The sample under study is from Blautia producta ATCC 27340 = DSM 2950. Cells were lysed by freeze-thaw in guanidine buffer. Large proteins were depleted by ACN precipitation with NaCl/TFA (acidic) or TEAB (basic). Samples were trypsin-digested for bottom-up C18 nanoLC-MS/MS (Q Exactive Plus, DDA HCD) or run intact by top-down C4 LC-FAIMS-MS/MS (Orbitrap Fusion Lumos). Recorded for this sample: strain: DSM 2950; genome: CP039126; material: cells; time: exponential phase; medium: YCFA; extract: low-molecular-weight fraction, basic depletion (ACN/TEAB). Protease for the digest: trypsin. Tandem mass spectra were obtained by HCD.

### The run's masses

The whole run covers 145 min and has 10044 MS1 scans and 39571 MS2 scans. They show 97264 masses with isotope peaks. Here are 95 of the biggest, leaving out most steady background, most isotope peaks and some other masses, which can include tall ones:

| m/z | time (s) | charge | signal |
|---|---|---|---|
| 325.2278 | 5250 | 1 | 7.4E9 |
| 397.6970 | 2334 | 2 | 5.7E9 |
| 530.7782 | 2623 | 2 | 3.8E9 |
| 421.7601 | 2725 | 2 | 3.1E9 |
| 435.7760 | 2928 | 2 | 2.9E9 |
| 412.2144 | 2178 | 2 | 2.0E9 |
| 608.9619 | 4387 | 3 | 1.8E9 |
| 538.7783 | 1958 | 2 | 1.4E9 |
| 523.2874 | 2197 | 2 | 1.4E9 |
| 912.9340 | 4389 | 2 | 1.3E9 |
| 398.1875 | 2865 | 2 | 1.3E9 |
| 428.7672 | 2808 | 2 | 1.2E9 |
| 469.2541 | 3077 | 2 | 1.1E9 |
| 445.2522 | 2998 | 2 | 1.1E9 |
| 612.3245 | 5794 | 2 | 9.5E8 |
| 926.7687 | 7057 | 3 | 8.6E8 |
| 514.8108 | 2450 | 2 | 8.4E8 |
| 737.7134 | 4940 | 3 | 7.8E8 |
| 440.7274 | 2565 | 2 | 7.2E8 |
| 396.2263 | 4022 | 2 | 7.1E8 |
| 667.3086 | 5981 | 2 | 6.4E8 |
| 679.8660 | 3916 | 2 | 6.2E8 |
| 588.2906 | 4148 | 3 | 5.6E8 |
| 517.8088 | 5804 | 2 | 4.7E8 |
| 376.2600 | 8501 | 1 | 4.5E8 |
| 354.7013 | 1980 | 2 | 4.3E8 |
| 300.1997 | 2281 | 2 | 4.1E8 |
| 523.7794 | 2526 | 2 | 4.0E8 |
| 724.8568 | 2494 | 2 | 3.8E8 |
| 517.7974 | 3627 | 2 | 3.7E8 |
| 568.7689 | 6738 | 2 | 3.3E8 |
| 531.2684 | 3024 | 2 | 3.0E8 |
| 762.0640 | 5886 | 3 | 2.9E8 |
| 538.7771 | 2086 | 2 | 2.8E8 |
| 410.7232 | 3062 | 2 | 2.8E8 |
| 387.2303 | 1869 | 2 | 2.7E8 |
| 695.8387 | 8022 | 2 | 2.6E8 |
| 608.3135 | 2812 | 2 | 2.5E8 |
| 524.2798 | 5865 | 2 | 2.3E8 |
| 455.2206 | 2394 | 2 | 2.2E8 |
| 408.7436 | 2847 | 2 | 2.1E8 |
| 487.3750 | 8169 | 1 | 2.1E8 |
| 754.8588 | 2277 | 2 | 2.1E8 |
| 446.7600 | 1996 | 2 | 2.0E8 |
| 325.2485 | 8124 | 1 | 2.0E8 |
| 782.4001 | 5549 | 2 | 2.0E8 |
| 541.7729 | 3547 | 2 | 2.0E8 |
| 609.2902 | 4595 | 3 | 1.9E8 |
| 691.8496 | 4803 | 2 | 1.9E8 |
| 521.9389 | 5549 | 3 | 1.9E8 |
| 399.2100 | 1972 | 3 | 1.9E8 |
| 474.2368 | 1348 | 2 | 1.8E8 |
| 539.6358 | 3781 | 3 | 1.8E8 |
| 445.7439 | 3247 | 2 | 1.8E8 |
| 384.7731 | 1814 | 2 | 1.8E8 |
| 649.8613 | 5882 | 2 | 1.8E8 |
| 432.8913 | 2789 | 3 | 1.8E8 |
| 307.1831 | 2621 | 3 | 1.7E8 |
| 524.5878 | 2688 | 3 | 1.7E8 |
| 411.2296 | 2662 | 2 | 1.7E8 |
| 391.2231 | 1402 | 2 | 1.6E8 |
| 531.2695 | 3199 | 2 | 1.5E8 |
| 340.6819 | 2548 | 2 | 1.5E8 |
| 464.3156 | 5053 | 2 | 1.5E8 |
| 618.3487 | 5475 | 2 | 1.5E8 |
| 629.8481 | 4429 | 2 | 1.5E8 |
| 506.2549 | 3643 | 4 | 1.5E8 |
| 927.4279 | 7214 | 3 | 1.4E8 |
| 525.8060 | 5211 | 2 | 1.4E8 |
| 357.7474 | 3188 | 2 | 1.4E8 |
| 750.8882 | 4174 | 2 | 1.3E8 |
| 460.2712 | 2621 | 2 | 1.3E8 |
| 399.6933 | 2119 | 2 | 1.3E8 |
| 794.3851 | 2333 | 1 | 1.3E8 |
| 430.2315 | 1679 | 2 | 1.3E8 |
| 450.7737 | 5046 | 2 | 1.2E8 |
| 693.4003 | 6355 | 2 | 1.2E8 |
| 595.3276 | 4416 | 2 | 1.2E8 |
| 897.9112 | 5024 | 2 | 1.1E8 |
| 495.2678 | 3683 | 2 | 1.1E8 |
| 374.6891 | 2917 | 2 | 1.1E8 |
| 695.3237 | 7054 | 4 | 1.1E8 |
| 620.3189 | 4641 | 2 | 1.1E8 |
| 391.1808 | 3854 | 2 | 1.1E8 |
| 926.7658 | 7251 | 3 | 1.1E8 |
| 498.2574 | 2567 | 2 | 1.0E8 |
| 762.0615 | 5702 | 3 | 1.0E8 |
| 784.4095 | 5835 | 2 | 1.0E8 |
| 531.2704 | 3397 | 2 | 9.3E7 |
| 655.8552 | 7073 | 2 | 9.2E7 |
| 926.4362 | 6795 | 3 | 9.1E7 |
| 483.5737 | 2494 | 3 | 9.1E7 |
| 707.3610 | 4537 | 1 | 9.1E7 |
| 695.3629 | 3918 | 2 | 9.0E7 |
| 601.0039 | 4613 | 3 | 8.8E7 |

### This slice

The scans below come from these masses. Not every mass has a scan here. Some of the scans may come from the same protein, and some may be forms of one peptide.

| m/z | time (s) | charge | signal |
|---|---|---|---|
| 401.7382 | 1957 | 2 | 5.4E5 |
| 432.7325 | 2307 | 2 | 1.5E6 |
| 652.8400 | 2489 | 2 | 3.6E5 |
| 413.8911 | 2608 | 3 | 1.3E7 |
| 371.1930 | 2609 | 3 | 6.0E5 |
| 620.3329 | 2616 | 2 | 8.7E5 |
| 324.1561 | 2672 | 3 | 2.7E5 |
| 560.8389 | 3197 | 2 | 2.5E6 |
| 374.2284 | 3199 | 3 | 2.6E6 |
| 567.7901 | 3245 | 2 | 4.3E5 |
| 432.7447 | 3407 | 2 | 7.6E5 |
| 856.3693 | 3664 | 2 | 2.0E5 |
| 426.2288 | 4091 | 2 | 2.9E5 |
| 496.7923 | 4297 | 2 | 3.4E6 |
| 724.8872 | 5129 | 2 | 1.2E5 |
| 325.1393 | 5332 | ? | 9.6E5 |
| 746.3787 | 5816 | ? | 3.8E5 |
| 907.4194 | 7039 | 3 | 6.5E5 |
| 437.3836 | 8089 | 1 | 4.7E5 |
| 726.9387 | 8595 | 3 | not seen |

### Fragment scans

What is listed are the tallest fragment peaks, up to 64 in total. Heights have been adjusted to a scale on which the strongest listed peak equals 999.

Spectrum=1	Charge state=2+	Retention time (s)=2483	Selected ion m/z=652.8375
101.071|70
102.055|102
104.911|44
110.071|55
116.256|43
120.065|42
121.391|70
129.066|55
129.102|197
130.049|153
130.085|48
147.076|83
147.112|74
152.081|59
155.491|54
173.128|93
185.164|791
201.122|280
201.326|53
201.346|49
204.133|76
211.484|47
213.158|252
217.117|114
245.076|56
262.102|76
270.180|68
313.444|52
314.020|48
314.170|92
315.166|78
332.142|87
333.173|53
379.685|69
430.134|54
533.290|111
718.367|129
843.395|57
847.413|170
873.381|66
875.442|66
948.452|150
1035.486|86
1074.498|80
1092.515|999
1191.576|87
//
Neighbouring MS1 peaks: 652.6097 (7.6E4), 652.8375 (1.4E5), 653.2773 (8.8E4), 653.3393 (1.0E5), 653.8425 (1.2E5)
Matches:
1. IVGSTEANSLEGK, probability 0.99
Ion assignments: 102.055 -> E immonium; 129.102 -> y1-H2O; 130.085 -> y1-NH3; 147.112 -> y1; 173.128 -> int(SL-CO); 185.164 -> a2; 201.122 -> int(SL); 204.133 -> y2; 213.158 -> b2; 270.180 -> b3; 315.166 -> y3-H2O; 333.173 -> y3; 533.290 -> y5; 718.367 -> y7; 847.413 -> y8; 948.452 -> y9; 1035.486 -> y10; 1074.498 -> y11-H2O; 1092.515 -> y11; 1191.576 -> y12

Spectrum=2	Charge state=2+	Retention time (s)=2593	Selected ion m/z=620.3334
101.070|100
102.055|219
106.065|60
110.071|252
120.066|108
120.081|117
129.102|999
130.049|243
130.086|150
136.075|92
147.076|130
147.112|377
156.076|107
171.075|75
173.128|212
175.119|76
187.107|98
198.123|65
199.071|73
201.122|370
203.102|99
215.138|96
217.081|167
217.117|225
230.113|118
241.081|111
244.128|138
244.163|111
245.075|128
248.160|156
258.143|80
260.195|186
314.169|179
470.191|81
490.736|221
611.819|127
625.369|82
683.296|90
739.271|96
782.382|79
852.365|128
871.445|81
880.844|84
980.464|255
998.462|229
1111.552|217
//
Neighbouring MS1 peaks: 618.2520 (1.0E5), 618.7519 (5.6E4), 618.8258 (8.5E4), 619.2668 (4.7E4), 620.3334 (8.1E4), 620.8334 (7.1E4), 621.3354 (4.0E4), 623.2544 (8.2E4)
Matches:
1. KLEDELHDLK, probability 0.98
Ion assignments: 102.055 -> E immonium; 110.071 -> H immonium; 129.102 -> y1-H2O; 130.086 -> y1-NH3; 147.112 -> y1; 260.195 -> y2; 490.736 -> b8 2+; 611.819 -> precursor-NH3 2+; 625.369 -> y5; 980.464 -> b8; 998.462 -> y8; 1111.552 -> y9

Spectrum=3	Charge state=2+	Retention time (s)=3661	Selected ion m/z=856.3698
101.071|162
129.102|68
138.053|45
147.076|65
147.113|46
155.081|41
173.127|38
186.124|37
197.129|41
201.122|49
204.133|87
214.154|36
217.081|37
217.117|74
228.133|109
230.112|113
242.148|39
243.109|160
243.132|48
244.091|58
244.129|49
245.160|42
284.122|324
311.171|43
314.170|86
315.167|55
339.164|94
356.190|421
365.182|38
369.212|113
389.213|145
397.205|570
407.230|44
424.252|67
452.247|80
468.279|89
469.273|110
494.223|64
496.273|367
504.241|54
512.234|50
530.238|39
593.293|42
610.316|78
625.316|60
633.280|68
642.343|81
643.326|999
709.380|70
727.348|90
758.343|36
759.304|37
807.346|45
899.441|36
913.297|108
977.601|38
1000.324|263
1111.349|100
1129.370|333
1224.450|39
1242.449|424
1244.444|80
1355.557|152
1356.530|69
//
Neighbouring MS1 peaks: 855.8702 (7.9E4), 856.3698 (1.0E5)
Matches: not identified

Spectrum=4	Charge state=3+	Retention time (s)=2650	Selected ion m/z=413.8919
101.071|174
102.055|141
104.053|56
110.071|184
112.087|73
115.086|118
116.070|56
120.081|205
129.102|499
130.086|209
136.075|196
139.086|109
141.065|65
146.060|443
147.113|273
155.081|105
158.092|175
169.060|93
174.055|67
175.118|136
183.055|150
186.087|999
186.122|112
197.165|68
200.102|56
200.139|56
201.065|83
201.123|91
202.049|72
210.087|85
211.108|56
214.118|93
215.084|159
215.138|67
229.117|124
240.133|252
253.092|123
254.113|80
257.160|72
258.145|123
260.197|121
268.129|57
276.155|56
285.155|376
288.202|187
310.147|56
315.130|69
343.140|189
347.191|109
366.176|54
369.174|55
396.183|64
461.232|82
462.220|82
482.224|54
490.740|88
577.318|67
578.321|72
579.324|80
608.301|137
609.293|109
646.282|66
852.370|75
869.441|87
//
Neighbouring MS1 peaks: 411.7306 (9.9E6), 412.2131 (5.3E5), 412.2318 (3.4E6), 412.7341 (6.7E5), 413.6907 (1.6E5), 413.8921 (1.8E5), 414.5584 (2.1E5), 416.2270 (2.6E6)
Same neutral mass as scan 2, in a different charge state. Recurring here: that scan's b8 2+, y1 and y2.
Matches:
1. KLEDELHDLK, probability 0.90
Ion assignments: 102.055 -> E immonium; 110.071 -> H immonium; 129.102 -> y1-H2O; 130.086 -> y1-NH3; 147.113 -> y1; 260.197 -> y2; 482.224 -> b8-NH3 2+; 490.740 -> b8 2+; 869.441 -> y7

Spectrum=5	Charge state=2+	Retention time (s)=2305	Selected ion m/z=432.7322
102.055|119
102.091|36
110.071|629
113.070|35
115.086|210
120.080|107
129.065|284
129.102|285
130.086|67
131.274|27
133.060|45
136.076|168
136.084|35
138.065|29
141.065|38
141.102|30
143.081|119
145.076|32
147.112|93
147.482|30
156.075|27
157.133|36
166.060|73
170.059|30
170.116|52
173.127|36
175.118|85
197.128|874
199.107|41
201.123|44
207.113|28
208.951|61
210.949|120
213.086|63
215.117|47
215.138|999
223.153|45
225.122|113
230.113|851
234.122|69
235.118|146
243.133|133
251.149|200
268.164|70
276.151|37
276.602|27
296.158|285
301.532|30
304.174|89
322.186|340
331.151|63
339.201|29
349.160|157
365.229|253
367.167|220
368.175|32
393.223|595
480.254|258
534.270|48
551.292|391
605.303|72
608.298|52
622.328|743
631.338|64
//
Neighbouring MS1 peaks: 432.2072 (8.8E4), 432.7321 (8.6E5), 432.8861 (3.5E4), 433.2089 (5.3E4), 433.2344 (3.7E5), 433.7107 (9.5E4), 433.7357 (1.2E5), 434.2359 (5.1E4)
Matches: unassigned

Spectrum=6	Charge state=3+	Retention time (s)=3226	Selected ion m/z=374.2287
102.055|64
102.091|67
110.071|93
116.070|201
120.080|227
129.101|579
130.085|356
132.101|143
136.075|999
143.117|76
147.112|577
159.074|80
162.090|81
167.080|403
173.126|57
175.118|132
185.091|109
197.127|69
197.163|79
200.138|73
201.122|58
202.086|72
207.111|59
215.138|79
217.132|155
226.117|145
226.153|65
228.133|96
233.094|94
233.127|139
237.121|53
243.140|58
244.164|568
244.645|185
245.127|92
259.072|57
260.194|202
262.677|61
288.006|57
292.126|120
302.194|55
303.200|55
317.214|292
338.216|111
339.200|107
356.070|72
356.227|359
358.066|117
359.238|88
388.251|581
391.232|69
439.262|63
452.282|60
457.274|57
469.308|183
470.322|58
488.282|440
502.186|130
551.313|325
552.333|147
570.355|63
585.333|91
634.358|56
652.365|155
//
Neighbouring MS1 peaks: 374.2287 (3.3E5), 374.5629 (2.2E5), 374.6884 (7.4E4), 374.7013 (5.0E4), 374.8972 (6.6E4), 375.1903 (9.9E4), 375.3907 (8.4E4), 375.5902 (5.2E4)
Matches:
1. KNILTYAGLK, probability 0.99
Ion assignments: 129.101 -> y1-H2O; 130.085 -> y1-NH3; 136.075 -> Y immonium; 147.112 -> y1; 197.127 -> int(LT-H2O); 200.138 -> int(NI-CO); 215.138 -> int(LT); 226.117 -> b2-NH3; 226.153 -> b4-H2O 2+; 228.133 -> int(NI); 243.140 -> b2; 260.194 -> y2; 292.126 -> int(YAG); 317.214 -> y3; 338.216 -> b3-H2O; 339.200 -> b3-NH3; 356.227 -> b3; 388.251 -> y4; 452.282 -> b4-NH3; 469.308 -> b4; 551.313 -> y5; 570.355 -> b5; 652.365 -> y6

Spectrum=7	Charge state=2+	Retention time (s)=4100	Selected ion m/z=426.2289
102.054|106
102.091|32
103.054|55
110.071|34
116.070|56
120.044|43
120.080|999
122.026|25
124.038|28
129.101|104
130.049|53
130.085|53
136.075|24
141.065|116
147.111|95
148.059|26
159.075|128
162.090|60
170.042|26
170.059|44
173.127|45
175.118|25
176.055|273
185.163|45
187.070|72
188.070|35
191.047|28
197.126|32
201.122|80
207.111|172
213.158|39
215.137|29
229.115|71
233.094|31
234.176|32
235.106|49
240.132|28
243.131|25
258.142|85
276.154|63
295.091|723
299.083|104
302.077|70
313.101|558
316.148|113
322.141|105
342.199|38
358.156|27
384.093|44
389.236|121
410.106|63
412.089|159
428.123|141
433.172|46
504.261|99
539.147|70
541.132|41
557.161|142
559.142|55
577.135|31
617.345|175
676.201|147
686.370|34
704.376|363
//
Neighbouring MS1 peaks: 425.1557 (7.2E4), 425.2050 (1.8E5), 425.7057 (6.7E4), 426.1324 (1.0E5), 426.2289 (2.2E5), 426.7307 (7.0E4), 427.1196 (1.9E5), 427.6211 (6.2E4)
Matches:
1. FSLDLEK, probability 0.99
Ion assignments: 102.054 -> E immonium; 120.080 -> F immonium; 129.101 -> y1-H2O; 130.085 -> y1-NH3; 147.111 -> y1; 207.111 -> a2; 235.106 -> b2; 258.142 -> y2-H2O; 276.154 -> y2; 316.148 -> int(SLD); 342.199 -> int(LDL); 358.156 -> int(DLE); 389.236 -> y3; 504.261 -> y4; 617.345 -> y5; 686.370 -> y6-H2O; 704.376 -> y6

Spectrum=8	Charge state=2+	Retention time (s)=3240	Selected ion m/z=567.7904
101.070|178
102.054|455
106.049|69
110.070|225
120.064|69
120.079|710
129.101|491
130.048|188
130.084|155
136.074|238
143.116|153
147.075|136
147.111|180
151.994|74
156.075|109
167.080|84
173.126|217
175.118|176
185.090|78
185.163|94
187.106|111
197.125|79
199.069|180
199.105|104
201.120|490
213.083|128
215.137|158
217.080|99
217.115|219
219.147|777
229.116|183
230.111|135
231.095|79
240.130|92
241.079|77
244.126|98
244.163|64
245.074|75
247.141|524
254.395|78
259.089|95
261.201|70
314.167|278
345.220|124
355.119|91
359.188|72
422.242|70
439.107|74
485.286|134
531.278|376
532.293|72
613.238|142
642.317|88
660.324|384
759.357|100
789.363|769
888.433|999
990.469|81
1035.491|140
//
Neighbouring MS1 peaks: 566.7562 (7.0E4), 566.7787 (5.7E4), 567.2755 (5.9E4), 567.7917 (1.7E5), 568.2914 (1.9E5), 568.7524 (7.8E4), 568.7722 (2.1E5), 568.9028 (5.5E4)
Matches:
1. VFVEEGEGIR, probability 0.99
Ion assignments: 102.054 -> E immonium; 120.079 -> F immonium; 175.118 -> y1; 201.120 -> int(VE-CO); 219.147 -> a2; 229.116 -> int(VE); 231.095 -> int(EE-CO); 241.079 -> int(EE-H2O); 247.141 -> b2; 259.089 -> int(EE); 345.220 -> y3; 531.278 -> y5; 642.317 -> y6-H2O; 660.324 -> y6; 789.363 -> y7; 888.433 -> y8; 1035.491 -> y9

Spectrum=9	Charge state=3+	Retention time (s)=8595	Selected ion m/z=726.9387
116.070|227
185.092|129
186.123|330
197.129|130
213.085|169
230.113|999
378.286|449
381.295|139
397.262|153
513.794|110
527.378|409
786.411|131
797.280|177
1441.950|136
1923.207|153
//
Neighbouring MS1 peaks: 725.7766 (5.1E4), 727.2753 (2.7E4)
Matches: unassigned

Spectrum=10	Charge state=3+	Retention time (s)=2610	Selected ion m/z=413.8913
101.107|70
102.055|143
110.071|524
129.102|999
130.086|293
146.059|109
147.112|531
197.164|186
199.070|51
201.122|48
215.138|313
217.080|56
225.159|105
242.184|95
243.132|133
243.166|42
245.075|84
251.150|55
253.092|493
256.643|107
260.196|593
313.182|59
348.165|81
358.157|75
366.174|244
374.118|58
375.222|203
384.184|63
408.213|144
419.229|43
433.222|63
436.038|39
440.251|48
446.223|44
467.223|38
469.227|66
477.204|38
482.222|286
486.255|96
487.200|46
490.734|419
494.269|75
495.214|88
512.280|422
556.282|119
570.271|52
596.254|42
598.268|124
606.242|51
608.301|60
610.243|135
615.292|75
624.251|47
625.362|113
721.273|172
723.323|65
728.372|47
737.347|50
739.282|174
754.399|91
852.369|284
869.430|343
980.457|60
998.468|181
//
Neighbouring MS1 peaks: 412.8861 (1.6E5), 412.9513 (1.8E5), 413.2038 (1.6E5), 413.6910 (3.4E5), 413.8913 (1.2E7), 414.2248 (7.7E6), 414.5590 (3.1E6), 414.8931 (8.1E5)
Same neutral mass as scan 2, in a different charge state and at about the same time. The peaks in common include scan 2's b8, b8 2+, y1, y2, y5 and y8.
Matches:
1. KLEDELHDLK, probability 0.99
Ion assignments: 101.107 -> a1; 102.055 -> E immonium; 110.071 -> H immonium; 129.102 -> y1-H2O; 130.086 -> y1-NH3; 147.112 -> y1; 215.138 -> int(LE-CO); 217.080 -> int(ED-CO); 225.159 -> b2-NH3; 242.184 -> b2; 243.132 -> int(LE); 243.166 -> y2-NH3; 245.075 -> int(ED); 251.150 -> int(LH); 253.092 -> int(HD); 256.643 -> y4 2+; 260.196 -> y2; 313.182 -> y5 2+; 358.157 -> int(LED); 366.174 -> int(LHD); 374.118 -> int(EDE); 375.222 -> y3; 408.213 -> precursor-NH3 3+; 433.222 -> b7 2+; 469.227 -> b4-NH3; 482.222 -> b8-NH3 2+; 486.255 -> b4; 487.200 -> int(LEDE); 490.734 -> b8 2+; 494.269 -> y4-H2O; 495.214 -> int(DELH); 512.280 -> y4; 556.282 -> y9 2+; 598.268 -> b5-NH3; 615.292 -> b5; 625.362 -> y5; 728.372 -> b6; 754.399 -> y6; 869.430 -> y7; 980.457 -> b8; 998.468 -> y8

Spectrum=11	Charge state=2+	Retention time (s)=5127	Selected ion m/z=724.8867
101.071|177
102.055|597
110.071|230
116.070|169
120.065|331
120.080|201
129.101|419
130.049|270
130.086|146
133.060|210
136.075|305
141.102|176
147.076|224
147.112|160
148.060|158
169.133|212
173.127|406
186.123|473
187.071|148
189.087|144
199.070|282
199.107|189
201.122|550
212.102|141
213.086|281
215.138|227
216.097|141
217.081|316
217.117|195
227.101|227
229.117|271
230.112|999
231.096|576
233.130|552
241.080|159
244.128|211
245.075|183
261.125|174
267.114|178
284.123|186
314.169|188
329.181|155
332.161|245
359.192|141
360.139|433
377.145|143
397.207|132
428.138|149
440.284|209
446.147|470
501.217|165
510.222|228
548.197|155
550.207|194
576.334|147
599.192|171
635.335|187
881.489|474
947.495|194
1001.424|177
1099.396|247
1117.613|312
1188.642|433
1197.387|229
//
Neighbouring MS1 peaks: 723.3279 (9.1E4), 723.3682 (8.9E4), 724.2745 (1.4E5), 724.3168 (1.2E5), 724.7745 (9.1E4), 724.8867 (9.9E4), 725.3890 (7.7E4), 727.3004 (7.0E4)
Matches:
1. M(ox)IAGLEEITGGTLK, probability 0.90
Ion assignments: 102.055 -> E immonium; 129.101 -> y1-H2O; 130.086 -> y1-NH3; 147.112 -> y1; 233.130 -> a2; 261.125 -> b2; 332.161 -> b3; 576.334 -> y6; 947.495 -> y9; 1117.613 -> y11; 1188.642 -> y12

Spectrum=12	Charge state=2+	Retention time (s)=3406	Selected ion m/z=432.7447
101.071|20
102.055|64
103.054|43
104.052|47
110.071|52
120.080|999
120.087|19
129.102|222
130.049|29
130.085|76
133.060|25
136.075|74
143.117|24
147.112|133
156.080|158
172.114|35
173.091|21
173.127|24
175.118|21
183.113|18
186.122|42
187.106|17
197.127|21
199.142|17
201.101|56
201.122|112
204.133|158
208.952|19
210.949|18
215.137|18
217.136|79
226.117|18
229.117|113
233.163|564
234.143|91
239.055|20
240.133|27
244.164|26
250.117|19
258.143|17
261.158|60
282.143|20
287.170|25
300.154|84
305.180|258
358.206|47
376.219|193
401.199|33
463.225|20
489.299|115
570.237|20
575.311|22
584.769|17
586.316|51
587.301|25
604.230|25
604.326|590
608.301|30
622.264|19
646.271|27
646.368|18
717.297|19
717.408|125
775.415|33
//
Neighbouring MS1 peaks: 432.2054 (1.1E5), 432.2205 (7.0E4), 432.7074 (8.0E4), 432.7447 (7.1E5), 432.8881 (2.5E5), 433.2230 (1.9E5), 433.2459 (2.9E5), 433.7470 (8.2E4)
Matches:
1. FIDIATGK, probability 0.99
Ion assignments: 120.080 -> F immonium; 129.102 -> y1-H2O; 130.085 -> y1-NH3; 147.112 -> y1; 173.091 -> int(AT); 186.122 -> y2-H2O; 187.106 -> y2-NH3; 201.122 -> int(ID-CO); 204.133 -> y2; 229.117 -> int(ID); 233.163 -> a2; 261.158 -> b2; 287.170 -> y3-H2O; 300.154 -> int(DIA); 305.180 -> y3; 358.206 -> y4-H2O; 376.219 -> y4; 401.199 -> int(DIAT); 489.299 -> y5; 586.316 -> y6-H2O; 587.301 -> y6-NH3; 604.326 -> y6; 717.408 -> y7

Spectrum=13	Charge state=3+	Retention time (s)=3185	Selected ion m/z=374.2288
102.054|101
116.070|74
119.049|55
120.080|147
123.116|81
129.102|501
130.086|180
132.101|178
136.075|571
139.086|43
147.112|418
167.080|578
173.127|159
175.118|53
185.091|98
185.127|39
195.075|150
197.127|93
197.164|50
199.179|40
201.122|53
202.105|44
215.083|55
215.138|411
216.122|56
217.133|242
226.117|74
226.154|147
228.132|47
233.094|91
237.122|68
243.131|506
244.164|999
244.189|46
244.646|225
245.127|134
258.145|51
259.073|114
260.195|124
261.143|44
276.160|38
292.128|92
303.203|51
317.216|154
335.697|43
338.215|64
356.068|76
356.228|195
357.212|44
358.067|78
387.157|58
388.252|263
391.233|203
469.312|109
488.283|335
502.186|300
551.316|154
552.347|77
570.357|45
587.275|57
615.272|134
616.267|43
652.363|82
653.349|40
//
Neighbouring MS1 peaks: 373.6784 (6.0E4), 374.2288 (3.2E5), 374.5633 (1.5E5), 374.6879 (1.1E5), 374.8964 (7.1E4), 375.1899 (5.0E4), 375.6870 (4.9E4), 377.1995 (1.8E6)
The same precursor as scan 6. Shared peaks include that scan's b4, b5, y1, y2, y3, y4, y5 and y6.
Matches:
1. KNILTYAGLK, probability 0.99
Ion assignments: 129.102 -> y1-H2O; 130.086 -> y1-NH3; 136.075 -> Y immonium; 147.112 -> y1; 226.117 -> b2-NH3; 226.154 -> b4-H2O 2+; 260.195 -> y2; 276.160 -> y5 2+; 292.128 -> int(YAG); 317.216 -> y3; 338.215 -> b3-H2O; 356.228 -> b3; 388.252 -> y4; 469.312 -> b4; 551.316 -> y5; 552.347 -> b5-H2O; 570.357 -> b5; 652.363 -> y6

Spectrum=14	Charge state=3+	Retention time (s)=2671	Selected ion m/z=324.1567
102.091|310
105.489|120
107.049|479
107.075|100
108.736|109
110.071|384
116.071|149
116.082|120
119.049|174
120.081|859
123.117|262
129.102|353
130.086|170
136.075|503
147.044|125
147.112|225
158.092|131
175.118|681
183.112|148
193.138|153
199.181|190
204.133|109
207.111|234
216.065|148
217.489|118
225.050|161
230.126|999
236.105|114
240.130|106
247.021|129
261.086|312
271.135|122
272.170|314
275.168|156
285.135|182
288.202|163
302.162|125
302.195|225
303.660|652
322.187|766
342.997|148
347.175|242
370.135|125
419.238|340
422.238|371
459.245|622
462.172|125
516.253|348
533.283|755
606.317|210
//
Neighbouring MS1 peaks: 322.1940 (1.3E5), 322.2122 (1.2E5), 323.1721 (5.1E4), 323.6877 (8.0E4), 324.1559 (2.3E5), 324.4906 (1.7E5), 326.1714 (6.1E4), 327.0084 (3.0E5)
Matches:
1. NYSFHFR, probability 0.99
Ion assignments: 110.071 -> H immonium; 120.081 -> F immonium; 136.075 -> Y immonium; 158.092 -> y1-NH3; 175.118 -> y1; 230.126 -> y3 2+; 261.086 -> b2-NH3; 285.135 -> int(FH); 303.660 -> y4 2+; 322.187 -> y2; 347.175 -> y5 2+; 459.245 -> y3; 606.317 -> y4

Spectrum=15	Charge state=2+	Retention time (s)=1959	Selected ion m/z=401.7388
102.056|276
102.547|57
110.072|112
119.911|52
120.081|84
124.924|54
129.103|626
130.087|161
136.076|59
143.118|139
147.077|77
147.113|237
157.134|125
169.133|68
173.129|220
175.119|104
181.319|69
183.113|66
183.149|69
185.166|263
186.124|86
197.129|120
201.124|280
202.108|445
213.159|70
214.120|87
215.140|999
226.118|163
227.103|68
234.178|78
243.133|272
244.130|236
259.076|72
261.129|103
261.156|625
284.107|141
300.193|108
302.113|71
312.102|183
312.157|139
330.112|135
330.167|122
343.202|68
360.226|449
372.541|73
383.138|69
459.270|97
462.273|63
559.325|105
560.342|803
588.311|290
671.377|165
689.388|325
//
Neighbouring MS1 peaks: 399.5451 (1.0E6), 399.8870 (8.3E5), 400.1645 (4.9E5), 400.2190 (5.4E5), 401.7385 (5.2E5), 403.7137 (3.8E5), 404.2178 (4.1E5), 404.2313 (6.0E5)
Matches:
1. LESIVNK, probability 0.99
Ion assignments: 102.056 -> E immonium; 129.103 -> y1-H2O; 130.087 -> y1-NH3; 147.113 -> y1; 173.129 -> int(SI-CO); 183.113 -> int(SI-H2O); 185.166 -> int(IV-CO); 186.124 -> int(VN-CO); 201.124 -> int(SI); 213.159 -> int(IV); 214.120 -> int(VN); 215.140 -> a2; 243.133 -> b2; 244.130 -> y2-NH3; 261.156 -> y2; 300.193 -> int(SIV); 312.157 -> b3-H2O; 330.167 -> b3; 343.202 -> y3-NH3; 360.226 -> y3; 560.342 -> y5; 671.377 -> y6-H2O; 689.388 -> y6

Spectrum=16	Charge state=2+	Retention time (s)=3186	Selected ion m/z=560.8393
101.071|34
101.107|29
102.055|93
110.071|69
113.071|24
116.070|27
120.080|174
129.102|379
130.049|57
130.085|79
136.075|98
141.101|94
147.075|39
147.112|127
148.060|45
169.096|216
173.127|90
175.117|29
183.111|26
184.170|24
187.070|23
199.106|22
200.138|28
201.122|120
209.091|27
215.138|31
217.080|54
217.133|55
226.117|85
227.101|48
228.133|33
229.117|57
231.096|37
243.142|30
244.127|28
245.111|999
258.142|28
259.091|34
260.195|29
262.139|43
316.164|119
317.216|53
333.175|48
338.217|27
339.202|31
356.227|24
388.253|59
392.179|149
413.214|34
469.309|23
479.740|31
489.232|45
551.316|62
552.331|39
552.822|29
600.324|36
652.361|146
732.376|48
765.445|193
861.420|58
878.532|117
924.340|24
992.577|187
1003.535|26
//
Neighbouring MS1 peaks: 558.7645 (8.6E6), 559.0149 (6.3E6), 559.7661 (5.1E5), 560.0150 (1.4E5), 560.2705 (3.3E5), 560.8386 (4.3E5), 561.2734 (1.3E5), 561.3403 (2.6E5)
The same neutral mass as scan 6, at another charge. Shared peaks include scan 6's b3, b4, y1, y2, y3, y4, y5 and y6.
Matches:
1. KNILTYAGLK, probability 0.99
Ion assignments: 101.107 -> a1; 129.102 -> y1-H2O; 130.085 -> y1-NH3; 136.075 -> Y immonium; 147.112 -> y1; 226.117 -> b2-NH3; 243.142 -> b2; 260.195 -> y2; 317.216 -> y3; 338.217 -> b3-H2O; 339.202 -> b3-NH3; 356.227 -> b3; 388.253 -> y4; 469.309 -> b4; 551.316 -> y5; 652.361 -> y6; 765.445 -> y7; 878.532 -> y8; 992.577 -> y9

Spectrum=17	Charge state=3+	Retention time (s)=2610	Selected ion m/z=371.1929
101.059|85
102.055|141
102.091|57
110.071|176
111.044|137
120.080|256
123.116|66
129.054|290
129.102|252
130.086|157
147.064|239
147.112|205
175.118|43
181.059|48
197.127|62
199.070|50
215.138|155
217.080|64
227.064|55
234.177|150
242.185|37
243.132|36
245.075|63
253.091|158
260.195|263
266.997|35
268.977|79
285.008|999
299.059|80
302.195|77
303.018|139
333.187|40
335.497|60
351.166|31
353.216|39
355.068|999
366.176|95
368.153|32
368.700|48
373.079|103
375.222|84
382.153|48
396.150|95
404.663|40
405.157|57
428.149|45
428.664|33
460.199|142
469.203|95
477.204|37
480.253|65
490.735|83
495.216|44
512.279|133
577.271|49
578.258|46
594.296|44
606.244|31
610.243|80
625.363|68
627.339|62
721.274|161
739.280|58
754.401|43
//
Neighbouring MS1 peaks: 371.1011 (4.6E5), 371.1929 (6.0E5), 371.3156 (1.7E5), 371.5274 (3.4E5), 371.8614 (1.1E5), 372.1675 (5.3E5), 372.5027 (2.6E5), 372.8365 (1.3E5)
Relative to scan 10, this peptide measures about 128.10 Da lighter. Recurring here: scan 10's y1, y2, y3, y4, y5 and y6.
Matches:
1. LEDELHDLK, probability 0.99
Ion assignments: 102.055 -> E immonium; 110.071 -> H immonium; 129.102 -> y1-H2O; 130.086 -> y1-NH3; 147.112 -> y1; 215.138 -> a2; 242.185 -> y2-H2O; 243.132 -> b2; 260.195 -> y2; 368.700 -> y6-H2O 2+; 375.222 -> y3; 490.735 -> y8-H2O 2+; 512.279 -> y4; 625.363 -> y5; 754.401 -> y6

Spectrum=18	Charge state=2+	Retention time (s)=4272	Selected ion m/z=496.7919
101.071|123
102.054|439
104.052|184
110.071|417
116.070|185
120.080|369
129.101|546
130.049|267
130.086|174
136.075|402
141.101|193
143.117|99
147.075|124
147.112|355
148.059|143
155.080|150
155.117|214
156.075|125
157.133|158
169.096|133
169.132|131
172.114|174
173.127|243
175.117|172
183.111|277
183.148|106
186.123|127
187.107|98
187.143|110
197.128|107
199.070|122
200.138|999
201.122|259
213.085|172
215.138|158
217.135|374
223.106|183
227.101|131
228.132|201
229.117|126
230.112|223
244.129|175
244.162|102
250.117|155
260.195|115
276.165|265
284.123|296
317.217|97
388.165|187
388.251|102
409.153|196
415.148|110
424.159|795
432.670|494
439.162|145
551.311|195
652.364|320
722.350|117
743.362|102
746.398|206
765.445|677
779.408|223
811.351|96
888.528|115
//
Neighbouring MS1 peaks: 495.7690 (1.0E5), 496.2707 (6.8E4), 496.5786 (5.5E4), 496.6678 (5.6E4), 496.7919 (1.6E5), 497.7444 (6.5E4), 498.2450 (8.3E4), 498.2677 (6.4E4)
Against scan 16, the neutral mass is about 128.09 Da lighter. Shared peaks include scan 16's y1, y2, y3, y4, y5, y6 and y7. Moved by the same mass: scan 16's b3 to 228.132 (b2 here).
Matches:
1. NILTYAGLK, probability 0.99
Ion assignments: 129.101 -> y1-H2O; 130.086 -> y1-NH3; 136.075 -> Y immonium; 147.112 -> y1; 200.138 -> a2; 228.132 -> b2; 260.195 -> y2; 276.165 -> y5 2+; 317.217 -> y3; 388.251 -> y4; 551.311 -> y5; 652.364 -> y6; 765.445 -> y7

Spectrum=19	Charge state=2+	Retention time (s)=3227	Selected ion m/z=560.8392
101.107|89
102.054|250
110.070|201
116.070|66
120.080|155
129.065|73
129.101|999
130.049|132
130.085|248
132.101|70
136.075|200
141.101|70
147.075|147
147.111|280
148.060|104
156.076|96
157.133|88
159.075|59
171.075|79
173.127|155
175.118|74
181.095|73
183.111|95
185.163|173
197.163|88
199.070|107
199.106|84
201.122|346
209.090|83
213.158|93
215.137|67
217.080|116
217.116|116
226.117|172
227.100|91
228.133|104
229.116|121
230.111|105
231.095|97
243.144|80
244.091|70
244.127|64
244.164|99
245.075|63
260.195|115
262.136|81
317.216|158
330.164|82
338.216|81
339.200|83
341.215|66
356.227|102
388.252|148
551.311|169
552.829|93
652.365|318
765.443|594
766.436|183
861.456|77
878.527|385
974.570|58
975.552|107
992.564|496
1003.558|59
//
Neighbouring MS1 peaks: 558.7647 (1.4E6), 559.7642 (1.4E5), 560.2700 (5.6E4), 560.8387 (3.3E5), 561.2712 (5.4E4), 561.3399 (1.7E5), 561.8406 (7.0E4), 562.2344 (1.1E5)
The same precursor as scan 16. Recurring here: scan 16's y2, y3, y4, y5, y6, y7, y8 and y9.
Matches:
1. KNILTYAGLK, probability 0.99
Ion assignments: 101.107 -> a1; 129.065 -> int(AG); 129.101 -> y1-H2O; 130.085 -> y1-NH3; 136.075 -> Y immonium; 147.111 -> y1; 215.137 -> int(LT); 226.117 -> b2-NH3; 228.133 -> int(NI); 243.144 -> b2; 260.195 -> y2; 317.216 -> y3; 338.216 -> b3-H2O; 339.200 -> b3-NH3; 341.215 -> int(NIL); 356.227 -> b3; 388.252 -> y4; 551.311 -> y5; 652.365 -> y6; 765.443 -> y7; 878.527 -> y8; 974.570 -> b9; 975.552 -> y9-NH3; 992.564 -> y9

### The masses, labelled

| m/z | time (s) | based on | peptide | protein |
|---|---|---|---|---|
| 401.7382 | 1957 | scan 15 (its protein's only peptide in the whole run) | LESIVNK | Type II toxin-antitoxin system MqsA family antitoxin (A0ABX6JCA2) (rests on one peptide) |
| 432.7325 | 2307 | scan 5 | unlabelled | - |
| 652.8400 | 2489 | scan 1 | IVGSTEANSLEGK | Transcription elongation factor GreA (A0ABZ0U6V8) |
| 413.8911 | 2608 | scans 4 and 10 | KLEDELHDLK | Transcription elongation factor GreA (A0ABZ0U6V8) |
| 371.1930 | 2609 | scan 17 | LEDELHDLK | Transcription elongation factor GreA (A0ABZ0U6V8) |
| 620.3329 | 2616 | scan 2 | KLEDELHDLK | Transcription elongation factor GreA (A0ABZ0U6V8) |
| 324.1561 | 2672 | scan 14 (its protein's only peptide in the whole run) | NYSFHFR | choloylglycine hydrolase (A0ABX6JCV6) (rests on one peptide) |
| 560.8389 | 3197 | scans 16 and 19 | KNILTYAGLK | Transcription elongation factor GreA (A0ABZ0U6V8) |
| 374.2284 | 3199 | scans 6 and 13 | KNILTYAGLK | Transcription elongation factor GreA (A0ABZ0U6V8) |
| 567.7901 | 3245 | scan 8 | VFVEEGEGIR | Inosine monophosphate cyclohydrolase (A0ABX6JH33) |
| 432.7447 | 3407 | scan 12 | FIDIATGK | Inosine monophosphate cyclohydrolase (A0ABX6JH33) |
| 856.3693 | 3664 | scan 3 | unlabelled | - |
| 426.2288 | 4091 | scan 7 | FSLDLEK | ugpC |
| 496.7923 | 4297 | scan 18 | NILTYAGLK | Transcription elongation factor GreA (A0ABZ0U6V8) |
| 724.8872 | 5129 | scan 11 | M(ox)IAGLEEITGGTLK | ugpC |
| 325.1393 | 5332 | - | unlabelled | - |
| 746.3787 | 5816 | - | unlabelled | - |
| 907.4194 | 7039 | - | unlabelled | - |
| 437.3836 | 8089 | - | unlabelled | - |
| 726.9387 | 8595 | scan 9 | unlabelled | - |

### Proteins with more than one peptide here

- Scans 1, 2, 4, 6, 10, 13, 16, 17, 18 and 19: 5 peptides of Transcription elongation factor GreA (greA_1, A0ABZ0U6V8). These scans cover residues 5-24 and 108-120 of its 160 residues.
- Scans 7 and 11: 2 peptides of Sn-glycerol-3-phosphate ABC transporter ATP-binding protein UgpC (ugpC, A0ABX6J7V4). These scans cover residues 49-62 and 350-356 of its 370 residues.
- Scans 8 and 12: 2 peptides of Inosine monophosphate cyclohydrolase (GXM18_22850, A0ABX6JH33). These scans cover residues 48-57 and 220-227 of its 237 residues.